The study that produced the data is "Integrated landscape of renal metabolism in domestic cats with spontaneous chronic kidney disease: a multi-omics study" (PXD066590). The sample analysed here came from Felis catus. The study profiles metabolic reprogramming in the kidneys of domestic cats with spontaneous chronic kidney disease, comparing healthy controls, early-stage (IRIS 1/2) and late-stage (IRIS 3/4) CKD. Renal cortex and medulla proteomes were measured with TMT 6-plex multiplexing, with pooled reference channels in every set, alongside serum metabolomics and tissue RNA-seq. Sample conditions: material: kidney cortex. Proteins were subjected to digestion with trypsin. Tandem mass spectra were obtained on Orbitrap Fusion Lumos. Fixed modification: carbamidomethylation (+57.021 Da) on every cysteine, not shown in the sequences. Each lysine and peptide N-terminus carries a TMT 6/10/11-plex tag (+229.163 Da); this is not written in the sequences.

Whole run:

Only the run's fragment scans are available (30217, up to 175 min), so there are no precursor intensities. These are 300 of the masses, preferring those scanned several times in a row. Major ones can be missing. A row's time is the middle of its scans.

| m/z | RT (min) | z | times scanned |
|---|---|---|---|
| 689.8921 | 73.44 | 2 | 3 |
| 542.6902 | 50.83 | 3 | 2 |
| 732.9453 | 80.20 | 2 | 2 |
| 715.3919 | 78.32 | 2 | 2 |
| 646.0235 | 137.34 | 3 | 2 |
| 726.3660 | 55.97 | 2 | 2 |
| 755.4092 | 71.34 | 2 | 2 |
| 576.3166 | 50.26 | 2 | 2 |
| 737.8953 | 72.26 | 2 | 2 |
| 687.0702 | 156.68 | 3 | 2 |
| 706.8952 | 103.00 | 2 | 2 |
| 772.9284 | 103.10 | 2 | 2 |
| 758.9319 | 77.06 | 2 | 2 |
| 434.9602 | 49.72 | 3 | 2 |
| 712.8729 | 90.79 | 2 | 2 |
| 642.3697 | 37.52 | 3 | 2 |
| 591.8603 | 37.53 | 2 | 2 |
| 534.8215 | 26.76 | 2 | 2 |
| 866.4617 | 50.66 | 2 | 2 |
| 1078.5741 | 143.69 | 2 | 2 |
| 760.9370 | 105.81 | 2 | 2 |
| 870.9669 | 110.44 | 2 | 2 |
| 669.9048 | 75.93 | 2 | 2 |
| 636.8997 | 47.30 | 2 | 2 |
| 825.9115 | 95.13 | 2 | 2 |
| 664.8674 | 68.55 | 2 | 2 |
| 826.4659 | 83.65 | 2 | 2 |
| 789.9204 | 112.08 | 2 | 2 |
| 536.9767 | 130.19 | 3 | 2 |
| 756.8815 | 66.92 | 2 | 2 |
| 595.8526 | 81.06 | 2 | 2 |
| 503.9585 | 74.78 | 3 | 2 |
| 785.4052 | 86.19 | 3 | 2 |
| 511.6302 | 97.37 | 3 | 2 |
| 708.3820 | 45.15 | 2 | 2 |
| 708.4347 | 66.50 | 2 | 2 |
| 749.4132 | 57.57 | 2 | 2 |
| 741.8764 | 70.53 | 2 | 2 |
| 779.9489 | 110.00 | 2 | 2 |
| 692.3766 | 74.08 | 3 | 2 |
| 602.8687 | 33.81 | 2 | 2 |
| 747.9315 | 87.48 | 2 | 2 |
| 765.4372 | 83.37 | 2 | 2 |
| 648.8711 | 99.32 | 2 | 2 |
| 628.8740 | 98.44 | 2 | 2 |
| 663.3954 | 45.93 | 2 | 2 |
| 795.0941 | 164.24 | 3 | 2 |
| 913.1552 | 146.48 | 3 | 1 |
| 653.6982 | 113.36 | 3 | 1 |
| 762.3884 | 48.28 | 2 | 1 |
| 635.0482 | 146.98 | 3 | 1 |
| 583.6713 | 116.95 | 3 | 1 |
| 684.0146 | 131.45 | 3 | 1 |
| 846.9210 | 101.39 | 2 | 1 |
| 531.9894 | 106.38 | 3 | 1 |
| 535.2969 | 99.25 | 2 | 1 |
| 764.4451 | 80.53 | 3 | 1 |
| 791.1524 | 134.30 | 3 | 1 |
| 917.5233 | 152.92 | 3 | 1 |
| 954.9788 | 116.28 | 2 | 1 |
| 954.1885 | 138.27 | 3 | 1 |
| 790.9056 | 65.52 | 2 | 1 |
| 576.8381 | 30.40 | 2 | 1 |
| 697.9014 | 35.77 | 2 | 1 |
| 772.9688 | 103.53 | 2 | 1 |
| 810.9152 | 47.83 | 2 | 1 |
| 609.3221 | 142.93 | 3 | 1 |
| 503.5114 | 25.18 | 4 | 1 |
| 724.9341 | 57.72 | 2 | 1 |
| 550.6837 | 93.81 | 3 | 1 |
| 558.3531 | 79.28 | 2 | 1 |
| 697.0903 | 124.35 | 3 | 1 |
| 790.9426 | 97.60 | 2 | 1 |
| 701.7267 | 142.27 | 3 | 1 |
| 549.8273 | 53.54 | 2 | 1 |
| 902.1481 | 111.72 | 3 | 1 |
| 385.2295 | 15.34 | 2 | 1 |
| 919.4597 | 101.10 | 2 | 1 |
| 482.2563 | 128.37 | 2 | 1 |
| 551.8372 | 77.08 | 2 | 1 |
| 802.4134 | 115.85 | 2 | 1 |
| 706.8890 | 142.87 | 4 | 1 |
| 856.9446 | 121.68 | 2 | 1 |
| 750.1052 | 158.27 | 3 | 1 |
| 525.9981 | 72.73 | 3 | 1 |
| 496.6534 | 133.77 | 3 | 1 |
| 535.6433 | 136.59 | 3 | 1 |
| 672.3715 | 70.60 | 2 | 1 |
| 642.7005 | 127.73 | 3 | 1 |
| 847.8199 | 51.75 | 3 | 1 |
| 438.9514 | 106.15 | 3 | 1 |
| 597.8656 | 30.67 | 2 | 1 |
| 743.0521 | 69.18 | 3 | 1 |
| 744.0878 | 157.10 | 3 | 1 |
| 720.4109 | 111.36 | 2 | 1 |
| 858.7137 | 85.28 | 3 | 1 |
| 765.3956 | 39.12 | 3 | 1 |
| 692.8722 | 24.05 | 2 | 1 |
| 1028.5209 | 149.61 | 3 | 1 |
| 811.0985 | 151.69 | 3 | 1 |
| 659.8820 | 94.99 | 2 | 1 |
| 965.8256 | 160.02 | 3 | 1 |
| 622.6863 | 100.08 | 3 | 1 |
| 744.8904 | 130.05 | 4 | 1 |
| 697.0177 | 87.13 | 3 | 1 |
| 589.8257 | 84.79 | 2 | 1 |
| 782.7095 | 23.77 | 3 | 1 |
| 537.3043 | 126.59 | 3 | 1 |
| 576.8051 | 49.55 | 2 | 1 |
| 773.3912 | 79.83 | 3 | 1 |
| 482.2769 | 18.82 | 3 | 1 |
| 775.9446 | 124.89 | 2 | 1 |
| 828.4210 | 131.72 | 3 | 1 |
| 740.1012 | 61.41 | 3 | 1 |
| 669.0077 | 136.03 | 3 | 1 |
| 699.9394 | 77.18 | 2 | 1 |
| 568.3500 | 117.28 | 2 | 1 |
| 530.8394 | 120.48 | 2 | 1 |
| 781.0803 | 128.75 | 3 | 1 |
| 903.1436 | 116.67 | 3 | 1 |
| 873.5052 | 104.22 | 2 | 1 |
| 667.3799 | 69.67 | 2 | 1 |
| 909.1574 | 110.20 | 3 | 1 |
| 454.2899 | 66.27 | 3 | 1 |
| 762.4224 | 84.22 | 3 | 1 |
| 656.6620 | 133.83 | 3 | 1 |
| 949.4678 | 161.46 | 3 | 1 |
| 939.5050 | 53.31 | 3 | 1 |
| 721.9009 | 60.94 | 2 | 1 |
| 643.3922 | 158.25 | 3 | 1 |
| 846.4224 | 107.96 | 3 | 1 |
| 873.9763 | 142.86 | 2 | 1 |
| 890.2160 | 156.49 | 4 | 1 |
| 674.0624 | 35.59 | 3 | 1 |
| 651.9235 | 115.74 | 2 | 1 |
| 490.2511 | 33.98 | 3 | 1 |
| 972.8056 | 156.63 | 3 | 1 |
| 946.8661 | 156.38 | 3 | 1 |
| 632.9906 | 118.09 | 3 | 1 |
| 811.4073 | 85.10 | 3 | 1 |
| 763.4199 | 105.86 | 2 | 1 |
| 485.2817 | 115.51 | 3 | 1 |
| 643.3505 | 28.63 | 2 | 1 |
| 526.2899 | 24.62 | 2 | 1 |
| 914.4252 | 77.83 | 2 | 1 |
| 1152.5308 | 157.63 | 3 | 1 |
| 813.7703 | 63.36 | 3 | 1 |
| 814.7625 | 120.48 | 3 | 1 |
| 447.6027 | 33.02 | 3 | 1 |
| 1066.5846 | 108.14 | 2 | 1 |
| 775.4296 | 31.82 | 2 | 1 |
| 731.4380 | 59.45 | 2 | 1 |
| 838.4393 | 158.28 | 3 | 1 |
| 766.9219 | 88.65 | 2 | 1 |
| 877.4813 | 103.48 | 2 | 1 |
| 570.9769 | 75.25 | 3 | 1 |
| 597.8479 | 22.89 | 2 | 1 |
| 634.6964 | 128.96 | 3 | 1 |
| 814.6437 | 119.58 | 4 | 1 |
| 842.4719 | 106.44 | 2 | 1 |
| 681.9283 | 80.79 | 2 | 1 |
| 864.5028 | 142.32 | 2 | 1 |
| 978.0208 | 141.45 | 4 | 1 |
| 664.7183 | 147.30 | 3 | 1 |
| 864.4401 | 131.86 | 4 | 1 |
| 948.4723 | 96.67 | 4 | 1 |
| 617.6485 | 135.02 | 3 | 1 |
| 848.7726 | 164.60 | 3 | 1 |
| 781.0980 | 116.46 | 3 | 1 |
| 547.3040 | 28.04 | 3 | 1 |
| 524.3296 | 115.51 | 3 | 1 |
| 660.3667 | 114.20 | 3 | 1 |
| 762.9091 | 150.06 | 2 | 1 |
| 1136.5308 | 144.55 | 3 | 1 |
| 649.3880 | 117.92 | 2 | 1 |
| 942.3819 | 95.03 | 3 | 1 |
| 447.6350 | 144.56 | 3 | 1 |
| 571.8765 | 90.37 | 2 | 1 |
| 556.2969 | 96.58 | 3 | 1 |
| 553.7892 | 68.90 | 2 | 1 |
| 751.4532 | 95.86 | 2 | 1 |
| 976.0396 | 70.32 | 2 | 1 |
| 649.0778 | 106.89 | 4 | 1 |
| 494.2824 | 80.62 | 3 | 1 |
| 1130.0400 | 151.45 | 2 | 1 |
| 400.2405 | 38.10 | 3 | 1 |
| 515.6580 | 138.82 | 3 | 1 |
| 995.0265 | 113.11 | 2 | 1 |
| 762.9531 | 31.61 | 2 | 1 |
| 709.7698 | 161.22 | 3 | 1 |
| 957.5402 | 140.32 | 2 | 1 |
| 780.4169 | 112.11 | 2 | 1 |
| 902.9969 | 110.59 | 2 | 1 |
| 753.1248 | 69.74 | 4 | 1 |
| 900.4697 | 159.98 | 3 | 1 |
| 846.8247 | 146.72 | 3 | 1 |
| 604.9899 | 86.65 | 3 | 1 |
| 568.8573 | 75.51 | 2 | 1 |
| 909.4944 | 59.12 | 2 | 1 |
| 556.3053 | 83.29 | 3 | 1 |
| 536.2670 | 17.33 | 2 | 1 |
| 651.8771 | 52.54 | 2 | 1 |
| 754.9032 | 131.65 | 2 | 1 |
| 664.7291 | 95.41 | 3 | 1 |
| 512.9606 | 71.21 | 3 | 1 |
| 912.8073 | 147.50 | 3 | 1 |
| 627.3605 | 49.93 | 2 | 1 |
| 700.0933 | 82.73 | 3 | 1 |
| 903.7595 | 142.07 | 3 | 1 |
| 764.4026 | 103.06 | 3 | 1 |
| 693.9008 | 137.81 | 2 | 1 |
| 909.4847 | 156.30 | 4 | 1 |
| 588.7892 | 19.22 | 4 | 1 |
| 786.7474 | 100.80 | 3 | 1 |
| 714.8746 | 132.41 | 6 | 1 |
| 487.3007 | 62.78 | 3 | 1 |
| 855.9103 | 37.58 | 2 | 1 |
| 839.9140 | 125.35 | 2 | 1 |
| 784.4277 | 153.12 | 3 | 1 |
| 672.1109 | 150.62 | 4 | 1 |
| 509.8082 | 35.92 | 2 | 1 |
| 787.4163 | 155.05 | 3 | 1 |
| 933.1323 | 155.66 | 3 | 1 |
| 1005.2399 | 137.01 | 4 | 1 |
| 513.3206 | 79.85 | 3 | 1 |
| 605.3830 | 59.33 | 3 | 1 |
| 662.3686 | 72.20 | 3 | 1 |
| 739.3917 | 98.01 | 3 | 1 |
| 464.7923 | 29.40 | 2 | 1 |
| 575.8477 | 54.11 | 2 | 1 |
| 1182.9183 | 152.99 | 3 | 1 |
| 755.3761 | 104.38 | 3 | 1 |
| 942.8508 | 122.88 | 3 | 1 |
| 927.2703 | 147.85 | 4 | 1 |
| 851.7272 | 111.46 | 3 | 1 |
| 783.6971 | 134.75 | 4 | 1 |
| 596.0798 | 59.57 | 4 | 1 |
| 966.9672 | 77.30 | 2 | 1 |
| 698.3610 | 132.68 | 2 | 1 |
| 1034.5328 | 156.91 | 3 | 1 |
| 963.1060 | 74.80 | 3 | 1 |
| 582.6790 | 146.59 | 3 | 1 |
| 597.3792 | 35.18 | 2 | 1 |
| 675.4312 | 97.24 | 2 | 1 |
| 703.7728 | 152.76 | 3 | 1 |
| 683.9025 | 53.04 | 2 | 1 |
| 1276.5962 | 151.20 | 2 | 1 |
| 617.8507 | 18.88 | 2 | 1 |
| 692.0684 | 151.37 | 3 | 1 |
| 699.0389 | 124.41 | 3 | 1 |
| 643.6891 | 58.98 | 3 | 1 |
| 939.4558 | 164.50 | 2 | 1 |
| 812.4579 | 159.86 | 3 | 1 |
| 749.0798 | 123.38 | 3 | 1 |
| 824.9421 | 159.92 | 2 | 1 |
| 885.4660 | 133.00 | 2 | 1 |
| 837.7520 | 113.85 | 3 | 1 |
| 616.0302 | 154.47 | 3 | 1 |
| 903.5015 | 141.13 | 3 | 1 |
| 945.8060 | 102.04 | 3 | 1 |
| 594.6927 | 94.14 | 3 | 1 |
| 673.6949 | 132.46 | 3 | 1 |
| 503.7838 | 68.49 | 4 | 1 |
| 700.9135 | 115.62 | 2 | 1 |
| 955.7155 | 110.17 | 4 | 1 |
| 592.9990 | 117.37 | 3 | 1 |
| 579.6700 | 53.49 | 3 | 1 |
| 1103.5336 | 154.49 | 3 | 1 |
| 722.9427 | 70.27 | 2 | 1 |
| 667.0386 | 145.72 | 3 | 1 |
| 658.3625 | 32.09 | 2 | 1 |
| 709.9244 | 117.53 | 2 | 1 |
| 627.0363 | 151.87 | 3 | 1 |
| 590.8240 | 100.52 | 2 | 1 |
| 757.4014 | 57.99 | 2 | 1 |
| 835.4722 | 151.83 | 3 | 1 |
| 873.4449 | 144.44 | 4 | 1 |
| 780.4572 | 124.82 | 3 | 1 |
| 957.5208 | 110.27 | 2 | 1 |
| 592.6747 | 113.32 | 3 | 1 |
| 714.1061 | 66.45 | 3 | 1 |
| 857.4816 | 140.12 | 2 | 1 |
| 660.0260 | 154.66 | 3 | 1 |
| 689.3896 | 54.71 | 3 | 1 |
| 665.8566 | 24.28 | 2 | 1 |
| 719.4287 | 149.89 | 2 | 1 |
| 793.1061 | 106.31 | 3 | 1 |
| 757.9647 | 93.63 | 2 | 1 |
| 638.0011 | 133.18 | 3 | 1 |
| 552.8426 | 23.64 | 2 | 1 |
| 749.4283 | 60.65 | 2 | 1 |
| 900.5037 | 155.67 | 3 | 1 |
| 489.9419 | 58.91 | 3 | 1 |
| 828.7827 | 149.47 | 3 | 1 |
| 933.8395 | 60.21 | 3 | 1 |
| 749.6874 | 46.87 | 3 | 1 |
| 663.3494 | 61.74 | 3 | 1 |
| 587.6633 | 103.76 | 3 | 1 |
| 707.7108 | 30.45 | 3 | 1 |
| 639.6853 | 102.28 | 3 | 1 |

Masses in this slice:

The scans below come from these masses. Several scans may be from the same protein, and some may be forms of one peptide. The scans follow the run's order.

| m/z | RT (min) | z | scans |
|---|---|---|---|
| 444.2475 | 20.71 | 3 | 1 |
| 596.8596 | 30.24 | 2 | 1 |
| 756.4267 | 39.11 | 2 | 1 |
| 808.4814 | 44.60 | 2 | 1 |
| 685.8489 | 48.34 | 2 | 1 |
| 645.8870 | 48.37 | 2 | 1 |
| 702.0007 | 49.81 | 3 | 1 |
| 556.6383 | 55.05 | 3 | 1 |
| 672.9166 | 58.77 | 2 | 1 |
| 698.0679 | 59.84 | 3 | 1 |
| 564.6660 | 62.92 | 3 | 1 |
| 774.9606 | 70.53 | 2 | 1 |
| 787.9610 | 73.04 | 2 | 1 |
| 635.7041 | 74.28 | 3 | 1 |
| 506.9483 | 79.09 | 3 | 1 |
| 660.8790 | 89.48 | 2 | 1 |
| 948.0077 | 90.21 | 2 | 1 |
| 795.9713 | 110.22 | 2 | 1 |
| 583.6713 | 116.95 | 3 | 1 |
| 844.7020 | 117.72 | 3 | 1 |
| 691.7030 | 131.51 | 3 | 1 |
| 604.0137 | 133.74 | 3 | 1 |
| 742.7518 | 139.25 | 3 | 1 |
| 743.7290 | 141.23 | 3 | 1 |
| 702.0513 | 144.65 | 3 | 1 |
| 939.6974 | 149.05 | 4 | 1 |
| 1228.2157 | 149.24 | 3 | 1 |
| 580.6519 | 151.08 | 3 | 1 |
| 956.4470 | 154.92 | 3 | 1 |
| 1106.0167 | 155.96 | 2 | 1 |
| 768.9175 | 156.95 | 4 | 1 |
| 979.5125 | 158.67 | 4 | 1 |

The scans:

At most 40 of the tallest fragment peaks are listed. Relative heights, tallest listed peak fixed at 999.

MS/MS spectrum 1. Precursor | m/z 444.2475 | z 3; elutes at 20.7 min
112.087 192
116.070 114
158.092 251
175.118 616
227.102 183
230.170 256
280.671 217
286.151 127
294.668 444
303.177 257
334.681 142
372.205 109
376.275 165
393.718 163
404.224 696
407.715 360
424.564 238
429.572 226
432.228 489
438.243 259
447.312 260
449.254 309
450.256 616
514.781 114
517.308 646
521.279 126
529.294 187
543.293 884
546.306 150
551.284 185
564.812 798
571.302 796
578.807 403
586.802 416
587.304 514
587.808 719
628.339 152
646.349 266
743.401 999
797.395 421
Matched peaks: imm R-NH3 112.09; y1-NH3 158.09; y1 175.12; internal-PE 227.10; whole tag 230.17; y3-NH3 286.15; b3++ 294.67; y3 303.18; b4-NH3++ 334.68; y7++ 372.21; y4 404.22; b5++ 407.72; b2 432.23; p-H2O+++ 438.24; y8++ 450.26; b7++ 514.78; y5 517.31; b8++ 543.29; b3-NH3 571.30; b9++ 578.81; y6-H2O 628.34; y6 646.35; y7 743.40; b5-NH3 797.40
Suggested sequence: SDRPELTGAR
ID confidence: 0.99
From: Electron transfer flavoprotein subunit alpha, mitochondrial (ETFA, A0ABI7Y222)

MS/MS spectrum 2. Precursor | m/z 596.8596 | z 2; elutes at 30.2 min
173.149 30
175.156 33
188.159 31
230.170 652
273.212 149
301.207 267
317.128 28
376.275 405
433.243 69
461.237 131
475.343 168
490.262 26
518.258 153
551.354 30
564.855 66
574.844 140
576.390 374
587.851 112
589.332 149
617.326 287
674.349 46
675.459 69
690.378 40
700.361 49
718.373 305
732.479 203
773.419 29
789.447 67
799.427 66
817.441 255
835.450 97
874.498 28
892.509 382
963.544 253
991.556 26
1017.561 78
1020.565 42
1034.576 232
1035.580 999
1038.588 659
Matched peaks: whole tag 230.17; a1 273.21; b1 301.21; internal-CGV 317.13; y1 376.28; a2 433.24; b2 461.24; y2 475.34; a3 490.26; b3 518.26; y3 576.39; p-H2O++ 587.85; a4 589.33; b4 617.33; y4 675.46; a5 690.38; b5-H2O 700.36; b5 718.37; y5 732.48; a6 789.45; b6-H2O 799.43; b6 817.44; y6-H2O 874.50; y6 892.51
Suggested sequence: ACGVTVK
ID confidence: 0.99
From: All-trans-retinol 13,14-reductase (RETSAT, A0ABI7W0M5)

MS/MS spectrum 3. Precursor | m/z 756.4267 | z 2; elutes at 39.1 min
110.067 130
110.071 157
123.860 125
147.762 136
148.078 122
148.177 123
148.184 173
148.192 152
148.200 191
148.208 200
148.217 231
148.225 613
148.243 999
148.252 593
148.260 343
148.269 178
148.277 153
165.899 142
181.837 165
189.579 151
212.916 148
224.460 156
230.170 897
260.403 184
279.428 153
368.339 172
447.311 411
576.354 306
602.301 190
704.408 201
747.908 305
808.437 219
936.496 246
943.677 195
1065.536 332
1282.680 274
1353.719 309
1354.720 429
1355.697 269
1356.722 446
Matched peaks: whole tag 230.17; y2 447.31; y3 576.35; y4 704.41; p-NH3++ 747.91; b5 808.44; b6 936.50; b7 1065.54
Suggested sequence: SYQSLQEAK
ID confidence: 0.90
From: Receptor expression-enhancing protein (REEP3, A0ABI7YJI4)

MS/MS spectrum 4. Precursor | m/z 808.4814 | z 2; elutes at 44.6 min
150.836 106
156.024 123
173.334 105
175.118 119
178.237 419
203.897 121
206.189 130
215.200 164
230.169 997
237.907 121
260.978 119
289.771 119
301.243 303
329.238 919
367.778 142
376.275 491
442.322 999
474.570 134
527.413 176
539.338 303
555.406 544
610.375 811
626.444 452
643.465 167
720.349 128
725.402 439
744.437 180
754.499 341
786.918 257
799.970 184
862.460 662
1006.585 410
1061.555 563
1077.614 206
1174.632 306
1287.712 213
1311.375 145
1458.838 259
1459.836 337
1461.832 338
Matched peaks: whole tag 230.17; a1 301.24; b1 329.24; y1 376.28; b2 442.32; a3 527.41; y2 539.34; b3 555.41; y3 610.38; b4 626.44; y4 725.40; b5 754.50; p-NH3++ 799.97; y5 862.46; b7 1006.59; y7 1061.56; b8 1077.61; y8 1174.63; y9 1287.71
Suggested sequence: VLIAQHDAYK
ID confidence: 0.99
From: Electron transfer flavoprotein subunit alpha, mitochondrial (ETFA, A0ABI7Y222)

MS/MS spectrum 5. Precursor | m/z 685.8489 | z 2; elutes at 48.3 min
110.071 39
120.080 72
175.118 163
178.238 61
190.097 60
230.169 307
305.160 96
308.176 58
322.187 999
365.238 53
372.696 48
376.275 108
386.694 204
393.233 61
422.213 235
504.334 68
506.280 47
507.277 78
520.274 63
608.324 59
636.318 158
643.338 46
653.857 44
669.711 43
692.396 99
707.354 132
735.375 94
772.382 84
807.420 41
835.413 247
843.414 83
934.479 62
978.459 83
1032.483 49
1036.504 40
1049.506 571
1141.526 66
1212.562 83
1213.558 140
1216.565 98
Matched peaks: imm F 120.08; y1 175.12; whole tag 230.17; y2-NH3 305.16; y2 322.19; a1 365.24; b1 393.23; b2 507.28; a3 608.32; b3 636.32; b4 707.35; y6 735.38; a5 807.42; b5 835.41; b6 934.48; y8 978.46; b7-NH3 1032.48; b7 1049.51
Suggested sequence: YNEAQVDFR
ID confidence: 0.99
From: t-SNARE coiled-coil homology domain-containing protein (STX3, A0ABI8AQ71)
Likely interfering peptide: EFHEAITCM(ox)GMQK (3+, m/z 686.01): y1 376.28; y2 504.33; b2 506.28; b3 643.34; y4 692.40; b4 772.38; b5 843.41

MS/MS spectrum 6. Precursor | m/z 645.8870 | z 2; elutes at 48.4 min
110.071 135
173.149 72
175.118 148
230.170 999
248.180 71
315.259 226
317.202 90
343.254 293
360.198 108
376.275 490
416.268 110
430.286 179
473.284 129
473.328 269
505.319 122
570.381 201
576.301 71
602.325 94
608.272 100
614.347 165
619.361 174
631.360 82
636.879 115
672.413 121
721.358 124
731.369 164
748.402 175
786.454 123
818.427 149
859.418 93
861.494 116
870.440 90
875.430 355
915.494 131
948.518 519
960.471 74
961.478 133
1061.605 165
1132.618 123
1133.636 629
Matched peaks: whole tag 230.17; a1 315.26; b1 343.25; y1 376.28; b2 430.29; y2 505.32; y3 619.36; p-H2O++ 636.88; b4 672.41; y4 748.40; b5 786.45; y5 861.49; b6 915.49; y6 948.52
Suggested sequence: ISIENEK
ID confidence: 0.99
From: Twinfilin-1 (TWF1, A0ABI7XZJ4)

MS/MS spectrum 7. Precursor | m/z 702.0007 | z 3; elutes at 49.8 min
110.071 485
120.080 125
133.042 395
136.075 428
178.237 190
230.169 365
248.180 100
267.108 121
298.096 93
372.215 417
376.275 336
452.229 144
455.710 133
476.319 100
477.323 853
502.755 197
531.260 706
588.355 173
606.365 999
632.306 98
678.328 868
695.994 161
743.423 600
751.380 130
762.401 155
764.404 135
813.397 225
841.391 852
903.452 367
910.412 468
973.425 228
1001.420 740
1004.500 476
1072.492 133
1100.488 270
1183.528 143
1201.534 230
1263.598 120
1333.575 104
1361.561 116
Matched peaks: imm H 110.07; imm F 120.08; imm C(cam) 133.04; imm Y 136.08; whole tag 230.17; internal-HE 267.11; internal-CH 298.10; y4++ 372.22; y1 376.28; y5++ 452.23; y2 477.32; y6++ 502.76; b3 531.26; y3-H2O 588.36; y3 606.37; y8++ 632.31; b4 678.33; p-H2O+++ 695.99; y4 743.42; a5 813.40; b5 841.39; y5 903.45; a6 973.43; b6 1001.42; y6 1004.50; a7 1072.49; b7 1100.49; b8-H2O 1183.53; b8 1201.53; y8 1263.60; a9 1333.58; b9 1361.56
Suggested sequence: GEDFYCVTCHETK
ID confidence: 0.99
From: LIM zinc-binding domain-containing protein (FHL1, A0ABI7WN21)

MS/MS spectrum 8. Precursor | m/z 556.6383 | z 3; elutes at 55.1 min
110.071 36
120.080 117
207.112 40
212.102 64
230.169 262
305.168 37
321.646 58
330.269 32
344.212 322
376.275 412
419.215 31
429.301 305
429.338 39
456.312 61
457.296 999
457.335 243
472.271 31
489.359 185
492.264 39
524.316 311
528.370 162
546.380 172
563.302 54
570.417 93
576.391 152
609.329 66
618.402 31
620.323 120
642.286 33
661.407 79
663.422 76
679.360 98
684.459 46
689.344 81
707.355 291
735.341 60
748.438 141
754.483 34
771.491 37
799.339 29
Matched peaks: imm F 120.08; whole tag 230.17; y1 376.28; y7-H2O++ 472.27; y2 489.36; b2 492.26; b3 563.30; y3 576.39; b4 620.32; y4 663.42; a5 679.36; b5-H2O 689.34; b5 707.36
Suggested sequence: DFAGSPNSSSLK
ID confidence: 0.99
From: Calpastatin (CAST, A0ABI7WUM1)

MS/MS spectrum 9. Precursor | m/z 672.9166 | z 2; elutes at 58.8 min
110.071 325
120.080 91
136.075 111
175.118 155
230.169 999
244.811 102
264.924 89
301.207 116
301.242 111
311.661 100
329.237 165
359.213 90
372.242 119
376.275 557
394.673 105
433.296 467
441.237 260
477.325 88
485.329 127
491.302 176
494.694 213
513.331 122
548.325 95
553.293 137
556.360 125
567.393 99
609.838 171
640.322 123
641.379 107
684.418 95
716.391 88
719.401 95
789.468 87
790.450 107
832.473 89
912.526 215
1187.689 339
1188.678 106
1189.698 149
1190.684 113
Matched peaks: whole tag 230.17; b1 301.21; b2 372.24; y1 376.28; y2 433.30; b3 485.33; y3 548.33; b4 556.36; b5 684.42; y5 789.47; b7 912.53
Suggested sequence: AAIAQLN(deam)GK
ID confidence: 0.99
From: RRM domain-containing protein (RBM14, A0ABI8ARP5)

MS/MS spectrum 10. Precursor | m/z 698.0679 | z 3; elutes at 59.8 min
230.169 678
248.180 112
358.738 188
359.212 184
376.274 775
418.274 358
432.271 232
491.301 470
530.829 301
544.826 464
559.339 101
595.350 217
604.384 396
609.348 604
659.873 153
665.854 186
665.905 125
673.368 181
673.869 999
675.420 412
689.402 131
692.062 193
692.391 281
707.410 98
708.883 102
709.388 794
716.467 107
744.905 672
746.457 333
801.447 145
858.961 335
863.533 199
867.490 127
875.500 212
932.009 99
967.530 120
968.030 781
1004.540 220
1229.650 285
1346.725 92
Matched peaks: whole tag 230.17; b2++ 358.74; b1 359.21; y1 376.27; b3++ 432.27; y2 491.30; b5++ 544.83; y3 604.38; b6++ 609.35; b7++ 673.87; y4 675.42; p-H2O+++ 692.06; p-NH3+++ 692.39; b8++ 709.39; b2 716.47; b9++ 744.91; y5 746.46; b10++ 801.45; b11++ 858.96; b3 863.53; y11++ 867.49; y6 875.50; y7 1004.54; y9 1229.65; b7 1346.73
Suggested sequence: EKFPQEEAAIDK
ID confidence: 0.99
From: All-trans-retinol 13,14-reductase (RETSAT, A0ABI7W0M5)

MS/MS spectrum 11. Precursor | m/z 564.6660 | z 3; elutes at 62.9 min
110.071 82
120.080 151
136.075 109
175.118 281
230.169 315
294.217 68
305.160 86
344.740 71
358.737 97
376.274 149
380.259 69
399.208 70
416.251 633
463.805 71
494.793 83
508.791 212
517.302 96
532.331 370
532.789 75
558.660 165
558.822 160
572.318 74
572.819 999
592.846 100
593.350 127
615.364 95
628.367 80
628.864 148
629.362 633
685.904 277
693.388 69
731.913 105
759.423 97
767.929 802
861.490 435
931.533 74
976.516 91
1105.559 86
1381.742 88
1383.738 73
Matched peaks: imm F 120.08; y1 175.12; whole tag 230.17; b1++ 294.22; y2-NH3 305.16; b2++ 358.74; b3++ 416.25; b6++ 508.79; p-H2O+++ 558.66; b7++ 572.82; b8++ 629.36; b9++ 685.90; y8 861.49; y9 976.52; y10 1105.56
Suggested sequence: KEDGGAQLLFR
ID confidence: 0.99
From: Anoctamin (ANO10, A0ABI7WDH8)

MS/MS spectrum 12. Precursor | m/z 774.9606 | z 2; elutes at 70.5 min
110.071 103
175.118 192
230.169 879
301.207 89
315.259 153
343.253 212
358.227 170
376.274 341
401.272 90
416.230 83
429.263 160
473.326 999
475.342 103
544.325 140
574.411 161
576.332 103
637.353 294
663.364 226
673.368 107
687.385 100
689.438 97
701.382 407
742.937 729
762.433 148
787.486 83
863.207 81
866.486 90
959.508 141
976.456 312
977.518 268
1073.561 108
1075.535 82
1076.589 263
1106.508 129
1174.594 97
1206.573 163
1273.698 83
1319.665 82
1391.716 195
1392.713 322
Matched peaks: whole tag 230.17; b1 358.23; y1 376.27; a2 401.27; b2 429.26; y2 473.33; b3 576.33; b4 663.36; b5 762.43; y5 787.49; b7-H2O 959.51; b7 977.52; b8 1076.59
Suggested sequence: QAFSVSQVPK
ID confidence: 0.99
From: All-trans-retinol 13,14-reductase (RETSAT, A0ABI7W0M5)

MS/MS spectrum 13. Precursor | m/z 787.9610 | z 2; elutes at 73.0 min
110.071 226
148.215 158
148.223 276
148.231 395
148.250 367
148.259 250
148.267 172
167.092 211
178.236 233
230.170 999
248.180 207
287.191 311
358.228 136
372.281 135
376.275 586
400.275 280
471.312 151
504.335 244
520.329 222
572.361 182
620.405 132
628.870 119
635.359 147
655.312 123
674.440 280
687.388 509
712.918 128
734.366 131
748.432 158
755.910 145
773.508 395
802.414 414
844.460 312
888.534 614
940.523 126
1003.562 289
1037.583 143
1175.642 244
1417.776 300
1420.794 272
Matched peaks: whole tag 230.17; b1 287.19; a2 372.28; y1 376.28; b2 400.28; b3 471.31; y2 504.34; b4 572.36; y4 674.44; b5 687.39; y5 773.51; b6 802.41; y6 888.53; y7 1003.56; y9 1175.64
Suggested sequence: GIATN(deam)DVGIQK
ID confidence: 0.99
From: Electron transfer flavoprotein-ubiquinone oxidoreductase (ETFDH, U5Q9M7)

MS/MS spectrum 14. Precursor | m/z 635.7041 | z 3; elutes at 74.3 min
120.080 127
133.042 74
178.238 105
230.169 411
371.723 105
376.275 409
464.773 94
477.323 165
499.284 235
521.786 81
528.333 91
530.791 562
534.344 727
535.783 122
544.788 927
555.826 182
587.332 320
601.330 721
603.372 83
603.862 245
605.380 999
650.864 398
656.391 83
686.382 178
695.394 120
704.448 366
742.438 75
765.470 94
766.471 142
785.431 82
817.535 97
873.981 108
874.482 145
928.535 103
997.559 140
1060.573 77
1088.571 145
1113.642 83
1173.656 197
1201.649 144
Matched peaks: imm C(cam) 133.04; whole tag 230.17; b5++ 371.72; y1 376.28; b7++ 464.77; y2 477.32; y3 534.34; b8-H2O++ 535.78; b8++ 544.79; b9++ 601.33; y4 605.38; b10++ 650.86; b11++ 686.38; y5 704.45; b5 742.44; y6 817.54; b7 928.54; a8 1060.57; b8 1088.57; a9 1173.66; b9 1201.65
Suggested sequence: RLGGEVSCLVAGTK
ID confidence: 0.99
From: Electron transfer flavoprotein subunit alpha, mitochondrial (ETFA, A0ABI7Y222)

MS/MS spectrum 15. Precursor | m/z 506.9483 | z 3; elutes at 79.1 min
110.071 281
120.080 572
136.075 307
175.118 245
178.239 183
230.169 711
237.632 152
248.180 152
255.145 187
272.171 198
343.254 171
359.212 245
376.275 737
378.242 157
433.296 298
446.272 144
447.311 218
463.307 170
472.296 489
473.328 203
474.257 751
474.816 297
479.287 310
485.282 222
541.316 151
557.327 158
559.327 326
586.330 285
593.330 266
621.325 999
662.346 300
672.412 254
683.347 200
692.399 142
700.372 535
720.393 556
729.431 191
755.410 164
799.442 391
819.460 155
Matched peaks: y1 175.12; whole tag 230.17; b1 343.25; y4 446.27; b2 472.30; b3-H2O 541.32; b3 559.33; y6 662.35; b4 672.41; b5 729.43
Suggested sequence: LESLGQSELASR
ID confidence: 0.99
From: Maspardin (SPG21, A0ABI7YJG1)

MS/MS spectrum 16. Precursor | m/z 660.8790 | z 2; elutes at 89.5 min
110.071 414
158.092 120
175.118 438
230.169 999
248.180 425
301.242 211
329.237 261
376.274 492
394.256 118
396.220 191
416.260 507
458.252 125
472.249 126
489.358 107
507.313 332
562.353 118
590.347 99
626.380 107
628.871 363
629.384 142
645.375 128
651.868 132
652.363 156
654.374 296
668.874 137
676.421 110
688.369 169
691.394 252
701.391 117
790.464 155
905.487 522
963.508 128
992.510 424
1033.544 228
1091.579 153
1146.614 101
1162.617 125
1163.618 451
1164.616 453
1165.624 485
Matched peaks: none made
Suggested sequence: unassigned

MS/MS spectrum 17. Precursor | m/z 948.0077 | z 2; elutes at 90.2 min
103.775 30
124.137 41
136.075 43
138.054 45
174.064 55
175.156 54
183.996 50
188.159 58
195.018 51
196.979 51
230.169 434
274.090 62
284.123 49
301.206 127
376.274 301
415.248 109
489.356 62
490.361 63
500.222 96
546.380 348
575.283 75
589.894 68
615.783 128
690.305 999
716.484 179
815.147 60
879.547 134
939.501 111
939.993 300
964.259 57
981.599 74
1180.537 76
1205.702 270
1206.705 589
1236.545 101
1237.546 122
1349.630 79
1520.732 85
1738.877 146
Matched peaks: imm Y 136.08; whole tag 230.17; b1 301.21; y1 376.27; b2 415.25; y2 489.36; y3 546.38; b3 575.28; b4 690.31; y5 716.48; y6 879.55; y9 1205.70; b9 1236.55; b9 13C 1237.55; b10 1349.63
Suggested sequence: ANCDPQTYGIGLK
ID confidence: 0.99
From: Electron transfer flavoprotein-ubiquinone oxidoreductase (ETFDH, U5Q9M7)

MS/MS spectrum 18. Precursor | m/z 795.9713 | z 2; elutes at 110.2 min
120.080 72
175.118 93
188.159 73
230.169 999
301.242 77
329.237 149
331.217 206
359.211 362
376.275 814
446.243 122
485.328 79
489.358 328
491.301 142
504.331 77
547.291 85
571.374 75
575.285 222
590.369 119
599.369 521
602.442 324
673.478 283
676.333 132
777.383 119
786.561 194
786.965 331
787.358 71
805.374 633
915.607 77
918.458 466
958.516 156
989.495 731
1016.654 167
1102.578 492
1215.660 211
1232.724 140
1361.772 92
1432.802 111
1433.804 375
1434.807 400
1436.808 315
Matched peaks: whole tag 230.17; a1 331.22; b1 359.21; y1 376.28; b2 446.24; y2 489.36; a3 547.29; b3 575.29; y3 602.44; y4 673.48; b4 676.33; a5 777.38; y5 786.56; p-H2O++ 786.97; b5-H2O 787.36; b5 805.37; y6 915.61; b6 918.46; b7 989.50; y7 1016.65; b8 1102.58; b9 1215.66; y9 1232.72
Suggested sequence: ESETELALLK
ID confidence: 0.99
From: MRH domain-containing protein (M6PR, A0ABI7ZR65)

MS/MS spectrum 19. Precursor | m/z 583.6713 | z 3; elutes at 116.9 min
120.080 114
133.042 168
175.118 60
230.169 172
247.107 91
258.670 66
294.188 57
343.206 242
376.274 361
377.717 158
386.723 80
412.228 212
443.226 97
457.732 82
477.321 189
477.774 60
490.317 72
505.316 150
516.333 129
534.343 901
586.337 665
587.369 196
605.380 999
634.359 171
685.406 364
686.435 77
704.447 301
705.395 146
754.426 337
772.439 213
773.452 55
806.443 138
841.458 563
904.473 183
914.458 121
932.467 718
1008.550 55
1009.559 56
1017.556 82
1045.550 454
Compared with scan 14, the neutral mass is about 156.10 Da lighter. Recurring here: scan 14's y1, y2, y3, y4 and y5. Shifted by that mass: that scan's b5 to 586.34 (b4 here), b7 to 772.44 (b6 here), b8 to 932.47 (b7 here), b9 to 1045.55 (b8 here).
Matched peaks: imm C(cam) 133.04; whole tag 230.17; y3-H2O++ 258.67; y4-H2O++ 294.19; y1 376.27; y2 477.32; y3-H2O 516.33; y3 534.34; b4 586.34; y4-H2O 587.37; y4 605.38; b5 685.41; y5-H2O 686.44; y5 704.45; b6-H2O 754.43; b6 772.44; a7 904.47; b7-H2O 914.46; b7 932.47; a8 1017.56; b8 1045.55
Suggested sequence: LGGEVSCLVAGTK
ID confidence: 0.99
From: Electron transfer flavoprotein subunit alpha, mitochondrial (ETFA, A0ABI7Y222)

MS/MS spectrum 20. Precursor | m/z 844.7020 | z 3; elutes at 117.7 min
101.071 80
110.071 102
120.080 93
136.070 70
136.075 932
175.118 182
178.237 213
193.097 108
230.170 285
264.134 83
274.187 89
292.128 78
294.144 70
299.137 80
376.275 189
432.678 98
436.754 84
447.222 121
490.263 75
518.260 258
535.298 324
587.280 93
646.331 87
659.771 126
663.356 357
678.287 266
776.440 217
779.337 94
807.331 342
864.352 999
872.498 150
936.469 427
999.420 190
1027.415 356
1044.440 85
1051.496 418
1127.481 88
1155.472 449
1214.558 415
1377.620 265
Matched peaks: imm Q 101.07; imm F 120.08; imm Y 136.08; y1 175.12; whole tag 230.17; internal-YQ-CO 264.13; y2 274.19; internal-YQ 292.13; b2 447.22; a3 490.26; b3 518.26; y5 535.30; y6-NH3 646.33; y6 663.36; b4 678.29; y7 776.44; a5 779.34; b5 807.33; b6 864.35; y8 936.47; a7 999.42; b7 1027.42; y9 1051.50; a8 1127.48; b8 1155.47; y10 1214.56; y11 1377.62
Suggested sequence: GCACEGYQYYDCLQGGFVR
ID confidence: 0.99
From: Fibulin 2 (FBLN2, A0ABI7XDU6)

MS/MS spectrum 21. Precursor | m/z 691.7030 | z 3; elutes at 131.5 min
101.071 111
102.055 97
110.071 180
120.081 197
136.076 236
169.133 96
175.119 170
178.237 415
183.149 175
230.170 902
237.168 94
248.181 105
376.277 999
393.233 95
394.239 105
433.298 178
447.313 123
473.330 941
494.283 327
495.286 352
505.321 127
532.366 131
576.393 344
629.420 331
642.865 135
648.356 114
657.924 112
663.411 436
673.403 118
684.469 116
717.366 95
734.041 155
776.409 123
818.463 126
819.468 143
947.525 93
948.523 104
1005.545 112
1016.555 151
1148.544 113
Matched peaks: none made
Suggested sequence: unassigned

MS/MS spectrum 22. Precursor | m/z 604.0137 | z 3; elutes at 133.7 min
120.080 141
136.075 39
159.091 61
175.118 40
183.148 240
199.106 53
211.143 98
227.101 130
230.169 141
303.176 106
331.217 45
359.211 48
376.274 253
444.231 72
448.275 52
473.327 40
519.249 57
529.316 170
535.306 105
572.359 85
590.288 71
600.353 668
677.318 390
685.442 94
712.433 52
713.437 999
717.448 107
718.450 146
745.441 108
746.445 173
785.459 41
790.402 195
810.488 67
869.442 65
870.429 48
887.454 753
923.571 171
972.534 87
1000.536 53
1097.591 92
Matched peaks: y1 175.12; internal-LP-CO 183.15; internal-LP 211.14; whole tag 230.17; y2 303.18; a1 331.22; b1 359.21; y8++ 444.23; y4 519.25; b3 529.32; a4 572.36; y5 590.29; b4 600.35; y6 677.32; a5 685.44; b5 713.44; y7 790.40; b6 810.49; y8-H2O 869.44; y8-NH3 870.43; y8 887.45; b7 923.57; y9 1000.54; y10 1097.59
Suggested sequence: ELGALPLPLSASEQR
ID confidence: 0.99
From: t-SNARE coiled-coil homology domain-containing protein (STX12, A0ABI7YZ35)

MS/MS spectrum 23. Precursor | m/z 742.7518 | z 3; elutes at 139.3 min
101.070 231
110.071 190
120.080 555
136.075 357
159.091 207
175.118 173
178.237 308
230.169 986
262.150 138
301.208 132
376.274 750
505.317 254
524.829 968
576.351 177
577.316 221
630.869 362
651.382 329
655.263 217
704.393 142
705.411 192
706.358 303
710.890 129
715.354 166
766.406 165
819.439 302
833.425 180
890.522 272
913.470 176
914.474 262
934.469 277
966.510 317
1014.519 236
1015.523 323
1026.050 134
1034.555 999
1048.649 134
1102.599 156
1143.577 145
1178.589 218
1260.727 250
Matched peaks: imm F 120.08; imm W 159.09; whole tag 230.17; b1 301.21; y1 376.27; y2 505.32; y4++ 524.83; b3 577.32; y6++ 630.87; b4 706.36; b5 819.44; b6 966.51; y4 1048.65; b8 1178.59; y6 1260.73
Suggested sequence: AFEELFPDWKEK
ID confidence: 0.99
From: Electron transfer flavoprotein-ubiquinone oxidoreductase (ETFDH, U5Q9M7)

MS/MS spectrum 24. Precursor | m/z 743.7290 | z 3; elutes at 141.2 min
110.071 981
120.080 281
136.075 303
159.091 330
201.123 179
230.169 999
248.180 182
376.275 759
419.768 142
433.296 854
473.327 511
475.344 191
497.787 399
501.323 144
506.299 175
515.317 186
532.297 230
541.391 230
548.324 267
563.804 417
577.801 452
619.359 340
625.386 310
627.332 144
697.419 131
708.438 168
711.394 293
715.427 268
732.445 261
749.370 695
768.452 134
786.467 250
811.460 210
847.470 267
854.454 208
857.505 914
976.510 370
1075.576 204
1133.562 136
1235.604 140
Matched peaks: imm H 110.07; imm W 159.09; internal-LS 201.12; whole tag 230.17; y1 376.28; y2 433.30; b7++ 497.79; b2 515.32; y3 548.32; b8++ 577.80; y4 619.36; b9++ 627.33; b4-H2O 697.42; b4 715.43; y5 732.45; b11++ 749.37; b5-H2O 768.45; b5 786.47; y6 847.47; b6 857.51; y7 976.51; y8 1075.58; y9 1235.60
Suggested sequence: WVLSAAHCVEDLADGK
ID confidence: 0.99
From: Complement factor D (MPP2, A0ABI8A748)

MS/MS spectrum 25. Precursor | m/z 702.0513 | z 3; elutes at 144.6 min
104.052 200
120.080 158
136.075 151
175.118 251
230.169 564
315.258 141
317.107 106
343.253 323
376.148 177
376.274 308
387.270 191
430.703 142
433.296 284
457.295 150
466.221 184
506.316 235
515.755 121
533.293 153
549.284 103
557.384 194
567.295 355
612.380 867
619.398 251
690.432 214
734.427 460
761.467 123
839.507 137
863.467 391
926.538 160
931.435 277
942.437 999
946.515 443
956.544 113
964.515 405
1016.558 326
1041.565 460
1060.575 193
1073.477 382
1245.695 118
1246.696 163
Matched peaks: imm M 104.05; whole tag 230.17; y1 376.27; y2 433.30; b3 533.29; y5 690.43; y6 761.47; b7 931.44
Suggested sequence: GM(ox)VPDDAVEALAGSLGK
ID confidence: 0.90
From: Calpastatin (CAST, A0ABI7WUM1)

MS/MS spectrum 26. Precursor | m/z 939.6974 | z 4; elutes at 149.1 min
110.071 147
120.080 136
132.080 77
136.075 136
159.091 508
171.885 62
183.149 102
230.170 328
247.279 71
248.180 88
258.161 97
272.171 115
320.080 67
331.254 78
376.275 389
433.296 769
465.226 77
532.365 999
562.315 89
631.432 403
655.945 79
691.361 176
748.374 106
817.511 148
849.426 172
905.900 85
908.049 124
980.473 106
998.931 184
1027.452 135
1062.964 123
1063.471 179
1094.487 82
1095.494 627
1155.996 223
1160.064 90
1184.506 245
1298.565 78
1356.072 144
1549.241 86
Matched peaks: imm H 110.07; imm F 120.08; imm Y 136.08; imm W 159.09; whole tag 230.17; y1 376.28; y2 433.30; y3 532.37; b4 562.32; y4 631.43; b5 691.36; b6 748.37; y5 817.51; b7 849.43; b16++ 905.90; b8 980.47; b18++ 998.93; b19++ 1027.45; b20++ 1062.96; b20++ 13C 1063.47; b9 1095.49; b22++ 1156.00; b23++ 1184.51; b25++ 1298.57; b26++ 1356.07
Suggested sequence: GGAFEGTMN(deam)GPFGHGYGEGAGEGIDDVEWVVGK
ID confidence: 0.98
From: EH domain-containing protein 1 (MAP4K2, A0ABI8AQW1)

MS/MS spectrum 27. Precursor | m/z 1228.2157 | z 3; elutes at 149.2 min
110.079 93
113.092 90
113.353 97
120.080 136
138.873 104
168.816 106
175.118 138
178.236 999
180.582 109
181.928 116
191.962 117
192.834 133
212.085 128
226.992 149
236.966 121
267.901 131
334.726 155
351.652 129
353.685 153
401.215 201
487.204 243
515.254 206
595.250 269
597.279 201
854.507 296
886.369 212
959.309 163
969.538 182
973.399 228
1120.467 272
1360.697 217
Matched peaks: imm F 120.08; y1 175.12; y3 401.22; b7++ 487.20; y4 515.25; b3 597.28; y7 854.51; b6 886.37; y8 969.54; b7 973.40; b8 1120.47; y11 1360.70
Suggested sequence: HDDSSDSFCEADDIQSPDAEYVDLLLNPER picked at isotope +1
ID confidence: 0.90
From: ERO1-like protein alpha (ERO1A, A0ABI7WGJ7)

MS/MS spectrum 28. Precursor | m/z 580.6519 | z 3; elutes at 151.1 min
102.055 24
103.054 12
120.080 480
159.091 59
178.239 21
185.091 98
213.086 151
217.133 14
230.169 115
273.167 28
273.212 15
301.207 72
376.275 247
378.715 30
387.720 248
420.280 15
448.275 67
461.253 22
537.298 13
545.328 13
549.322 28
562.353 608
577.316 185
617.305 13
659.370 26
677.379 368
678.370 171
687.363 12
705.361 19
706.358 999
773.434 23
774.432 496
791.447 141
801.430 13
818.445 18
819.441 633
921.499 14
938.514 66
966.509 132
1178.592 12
Compared with scan 23, this peptide measures about 486.30 Da lighter. Recurring here: that scan's b1, b3, b4, b5, b6, b8 and y1. Moved by the same mass, divided by the ion's charge: that scan's y4 to 562.35 (y2 here), y6 to 774.43 (y4 here), y6++ to 387.72 (y4++ here).
Matched peaks: imm E 102.06; imm F 120.08; imm W 159.09; internal-PD-CO 185.09; internal-PD 213.09; whole tag 230.17; y2-NH3++ 273.17; a1 273.21; b1 301.21; y1 376.28; y4-H2O++ 378.72; y4++ 387.72; a2 420.28; b2 448.28; y5++ 461.25; y2-NH3 545.33; a3 549.32; y2 562.35; b3 577.32; y3-H2O 659.37; y3 677.38; b4 706.36; y4 774.43; a5 791.45; b5-H2O 801.43; b5 819.44; y5 921.50; a6 938.51; b6 966.51; b8 1178.59
Suggested sequence: AFEELFPDWK
ID confidence: 0.99
From: Electron transfer flavoprotein-ubiquinone oxidoreductase (ETFDH, U5Q9M7)

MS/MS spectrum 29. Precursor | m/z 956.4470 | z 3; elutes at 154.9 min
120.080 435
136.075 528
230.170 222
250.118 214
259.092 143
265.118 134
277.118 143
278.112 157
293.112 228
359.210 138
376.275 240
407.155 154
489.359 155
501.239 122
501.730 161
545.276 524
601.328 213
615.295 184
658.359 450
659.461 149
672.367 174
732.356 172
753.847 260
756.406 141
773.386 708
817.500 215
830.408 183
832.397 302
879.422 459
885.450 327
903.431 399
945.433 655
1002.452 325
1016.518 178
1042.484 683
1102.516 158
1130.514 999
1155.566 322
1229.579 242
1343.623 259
Matched peaks: imm F 120.08; imm Y 136.08; whole tag 230.17; y5 601.33; y6 672.37; b4 732.36; y7 832.40; b5 879.42; y8 903.43; y9 1016.52; b6 1042.48; b7 1155.57
Suggested sequence: VQDCFYLFEMDSSLACAPEISR
ID confidence: 0.90
From: MRH domain-containing protein (M6PR, A0ABI7ZR65)

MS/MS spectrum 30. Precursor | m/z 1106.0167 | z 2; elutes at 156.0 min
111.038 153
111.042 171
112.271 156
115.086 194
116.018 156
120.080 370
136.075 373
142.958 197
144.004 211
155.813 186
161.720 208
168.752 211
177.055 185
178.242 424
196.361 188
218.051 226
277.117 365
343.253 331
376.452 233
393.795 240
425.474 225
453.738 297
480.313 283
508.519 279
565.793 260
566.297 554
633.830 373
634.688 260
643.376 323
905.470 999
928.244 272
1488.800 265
Matched peaks: imm F 120.08; imm Y 136.08; b1 343.25; b2 480.31; b7++ 565.79; b3 643.38; b5 905.47
Suggested sequence: IHYFDPQYFEFEFEA
ID confidence: 0.90
From: Eukaryotic translation initiation factor 3 subunit I (EIF3I, A0ABI8ALP4)

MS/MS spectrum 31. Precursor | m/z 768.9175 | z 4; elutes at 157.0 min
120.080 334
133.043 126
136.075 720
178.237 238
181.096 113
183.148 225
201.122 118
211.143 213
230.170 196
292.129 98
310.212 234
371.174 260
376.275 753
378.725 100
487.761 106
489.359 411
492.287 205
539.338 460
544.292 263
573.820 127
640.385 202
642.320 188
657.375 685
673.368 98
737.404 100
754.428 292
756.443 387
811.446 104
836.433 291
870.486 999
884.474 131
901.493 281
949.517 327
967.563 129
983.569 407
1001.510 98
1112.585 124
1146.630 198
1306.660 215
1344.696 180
Matched peaks: imm F 120.08; imm C(cam) 133.04; imm Y 136.08; internal-PI-CO 183.15; internal-IS 201.12; internal-PI 211.14; whole tag 230.17; internal-PIV 310.21; internal-CPI 371.17; y1 376.28; y2 539.34; b3 544.29; y3 640.39; b4 657.38; y4-NH3 737.40; y4 754.43; b5 756.44; b6 870.49; y5-NH3 884.47; y5 901.49; b7 983.57; b8 1146.63; b9 1306.66; y10 1344.70
Suggested sequence: GQELVNIYCPIVISDAGLFNTYK
ID confidence: 0.99
From: All-trans-retinol 13,14-reductase (RETSAT, A0ABI7W0M5)

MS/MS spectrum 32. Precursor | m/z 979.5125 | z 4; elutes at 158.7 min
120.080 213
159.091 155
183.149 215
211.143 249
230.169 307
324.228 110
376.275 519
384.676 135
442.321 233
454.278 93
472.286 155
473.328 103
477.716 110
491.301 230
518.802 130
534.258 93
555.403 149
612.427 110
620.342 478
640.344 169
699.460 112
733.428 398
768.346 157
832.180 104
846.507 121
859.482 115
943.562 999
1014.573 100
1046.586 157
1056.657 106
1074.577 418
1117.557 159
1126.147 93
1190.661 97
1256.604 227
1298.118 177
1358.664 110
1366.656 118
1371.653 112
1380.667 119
Matched peaks: imm F 120.08; imm W 159.09; internal-LP-CO 183.15; internal-LP 211.14; whole tag 230.17; internal-LPL 324.23; y1 376.28; b2 442.32; y6++ 472.29; y2 491.30; b3 555.40; b4 612.43; y3 620.34; b5 699.46; y4 733.43; y5 846.51; b6 859.48; y6 943.56; a8 1046.59; y7 1056.66; b8 1074.58; b16++ 1117.56; b18++ 1256.60; b19-H2O++ 1298.12; b20-H2O++ 1371.65; b20++ 1380.67
Suggested sequence: LVIGSCSQPSDSWDKDYDTFVLPLLEDK
ID confidence: 0.99
From: Twinfilin-1 (TWF1, A0ABI7XZJ4)

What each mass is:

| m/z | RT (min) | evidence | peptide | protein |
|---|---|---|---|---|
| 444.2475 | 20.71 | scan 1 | SDRPELTGAR | ETFA |
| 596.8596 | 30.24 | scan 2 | ACGVTVK | RETSAT |
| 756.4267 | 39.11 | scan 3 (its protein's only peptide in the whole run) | SYQSLQEAK | REEP3 (rests on one peptide) |
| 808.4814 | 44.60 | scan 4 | VLIAQHDAYK | ETFA |
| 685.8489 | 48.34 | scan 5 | YNEAQVDFR | STX3 |
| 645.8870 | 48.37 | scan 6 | ISIENEK | TWF1 |
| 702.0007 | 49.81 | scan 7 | GEDFYCVTCHETK | FHL1 |
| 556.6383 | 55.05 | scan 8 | DFAGSPNSSSLK | CAST |
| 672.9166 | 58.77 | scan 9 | AAIAQLN(deam)GK | RBM14 |
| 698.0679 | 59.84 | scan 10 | EKFPQEEAAIDK | RETSAT |
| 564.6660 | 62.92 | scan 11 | KEDGGAQLLFR | ANO10 |
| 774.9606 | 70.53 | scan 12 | QAFSVSQVPK | RETSAT |
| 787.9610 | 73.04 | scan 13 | GIATN(deam)DVGIQK | ETFDH |
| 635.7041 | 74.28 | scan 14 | RLGGEVSCLVAGTK | ETFA |
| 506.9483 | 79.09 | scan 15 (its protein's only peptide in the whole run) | LESLGQSELASR | SPG21 (rests on one peptide) |
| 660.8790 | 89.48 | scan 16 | unlabelled | - |
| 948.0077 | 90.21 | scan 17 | ANCDPQTYGIGLK | ETFDH |
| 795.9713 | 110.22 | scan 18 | ESETELALLK | M6PR |
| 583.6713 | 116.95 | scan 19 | LGGEVSCLVAGTK | ETFA |
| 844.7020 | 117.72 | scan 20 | GCACEGYQYYDCLQGGFVR | FBLN2 |
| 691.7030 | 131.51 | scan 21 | unlabelled | - |
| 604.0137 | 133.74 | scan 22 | ELGALPLPLSASEQR | STX12 |
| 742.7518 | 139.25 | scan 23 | AFEELFPDWKEK | ETFDH |
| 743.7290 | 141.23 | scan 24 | WVLSAAHCVEDLADGK | MPP2 |
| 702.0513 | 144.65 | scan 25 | GM(ox)VPDDAVEALAGSLGK | CAST |
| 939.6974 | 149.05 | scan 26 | GGAFEGTMN(deam)GPFGHGYGEGAGEGIDDVEWVVGK | MAP4K2 |
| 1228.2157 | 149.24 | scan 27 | HDDSSDSFCEADDIQSPDAEYVDLLLNPER picked at isotope +1 | ERO1A |
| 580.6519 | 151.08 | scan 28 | AFEELFPDWK | ETFDH |
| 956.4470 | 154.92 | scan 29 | VQDCFYLFEMDSSLACAPEISR | M6PR |
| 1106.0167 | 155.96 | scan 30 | IHYFDPQYFEFEFEA | EIF3I |
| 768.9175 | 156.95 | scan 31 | GQELVNIYCPIVISDAGLFNTYK | RETSAT |
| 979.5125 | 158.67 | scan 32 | LVIGSCSQPSDSWDKDYDTFVLPLLEDK | TWF1 |

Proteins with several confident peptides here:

- Scans 1, 4, 14 and 19: 4 peptides of Electron transfer flavoprotein subunit alpha, mitochondrial (ETFA, A0ABI7Y222). These scans cover residues 131-144, 161-170 and 292-301 of its 418 residues.
- Scans 2, 10, 12 and 31: 4 peptides of All-trans-retinol 13,14-reductase (RETSAT, A0ABI7W0M5). These scans cover residues 60-69, 185-196, 334-340 and 342-364 of its 611 residues.
- Scans 6 and 32: 2 peptides of Twinfilin-1 (TWF1, A0ABI7XZJ4). These scans cover residues 30-64 of its 357 residues.
- Scans 8 and 25: 2 peptides of Calpastatin (CAST, A0ABI7WUM1). These scans cover residues 512-528 and 603-614 of its 799 residues.
- Scans 13, 17, 23 and 28: 4 peptides of Electron transfer flavoprotein-ubiquinone oxidoreductase (ETFDH, U5Q9M7). These scans cover residues 123-134, 213-223 and 264-276 of its 617 residues.
- Scans 18 and 29: 2 peptides of MRH domain-containing protein (M6PR, A0ABI7ZR65). These scans cover residues 118-127 and 241-262 of its 426 residues.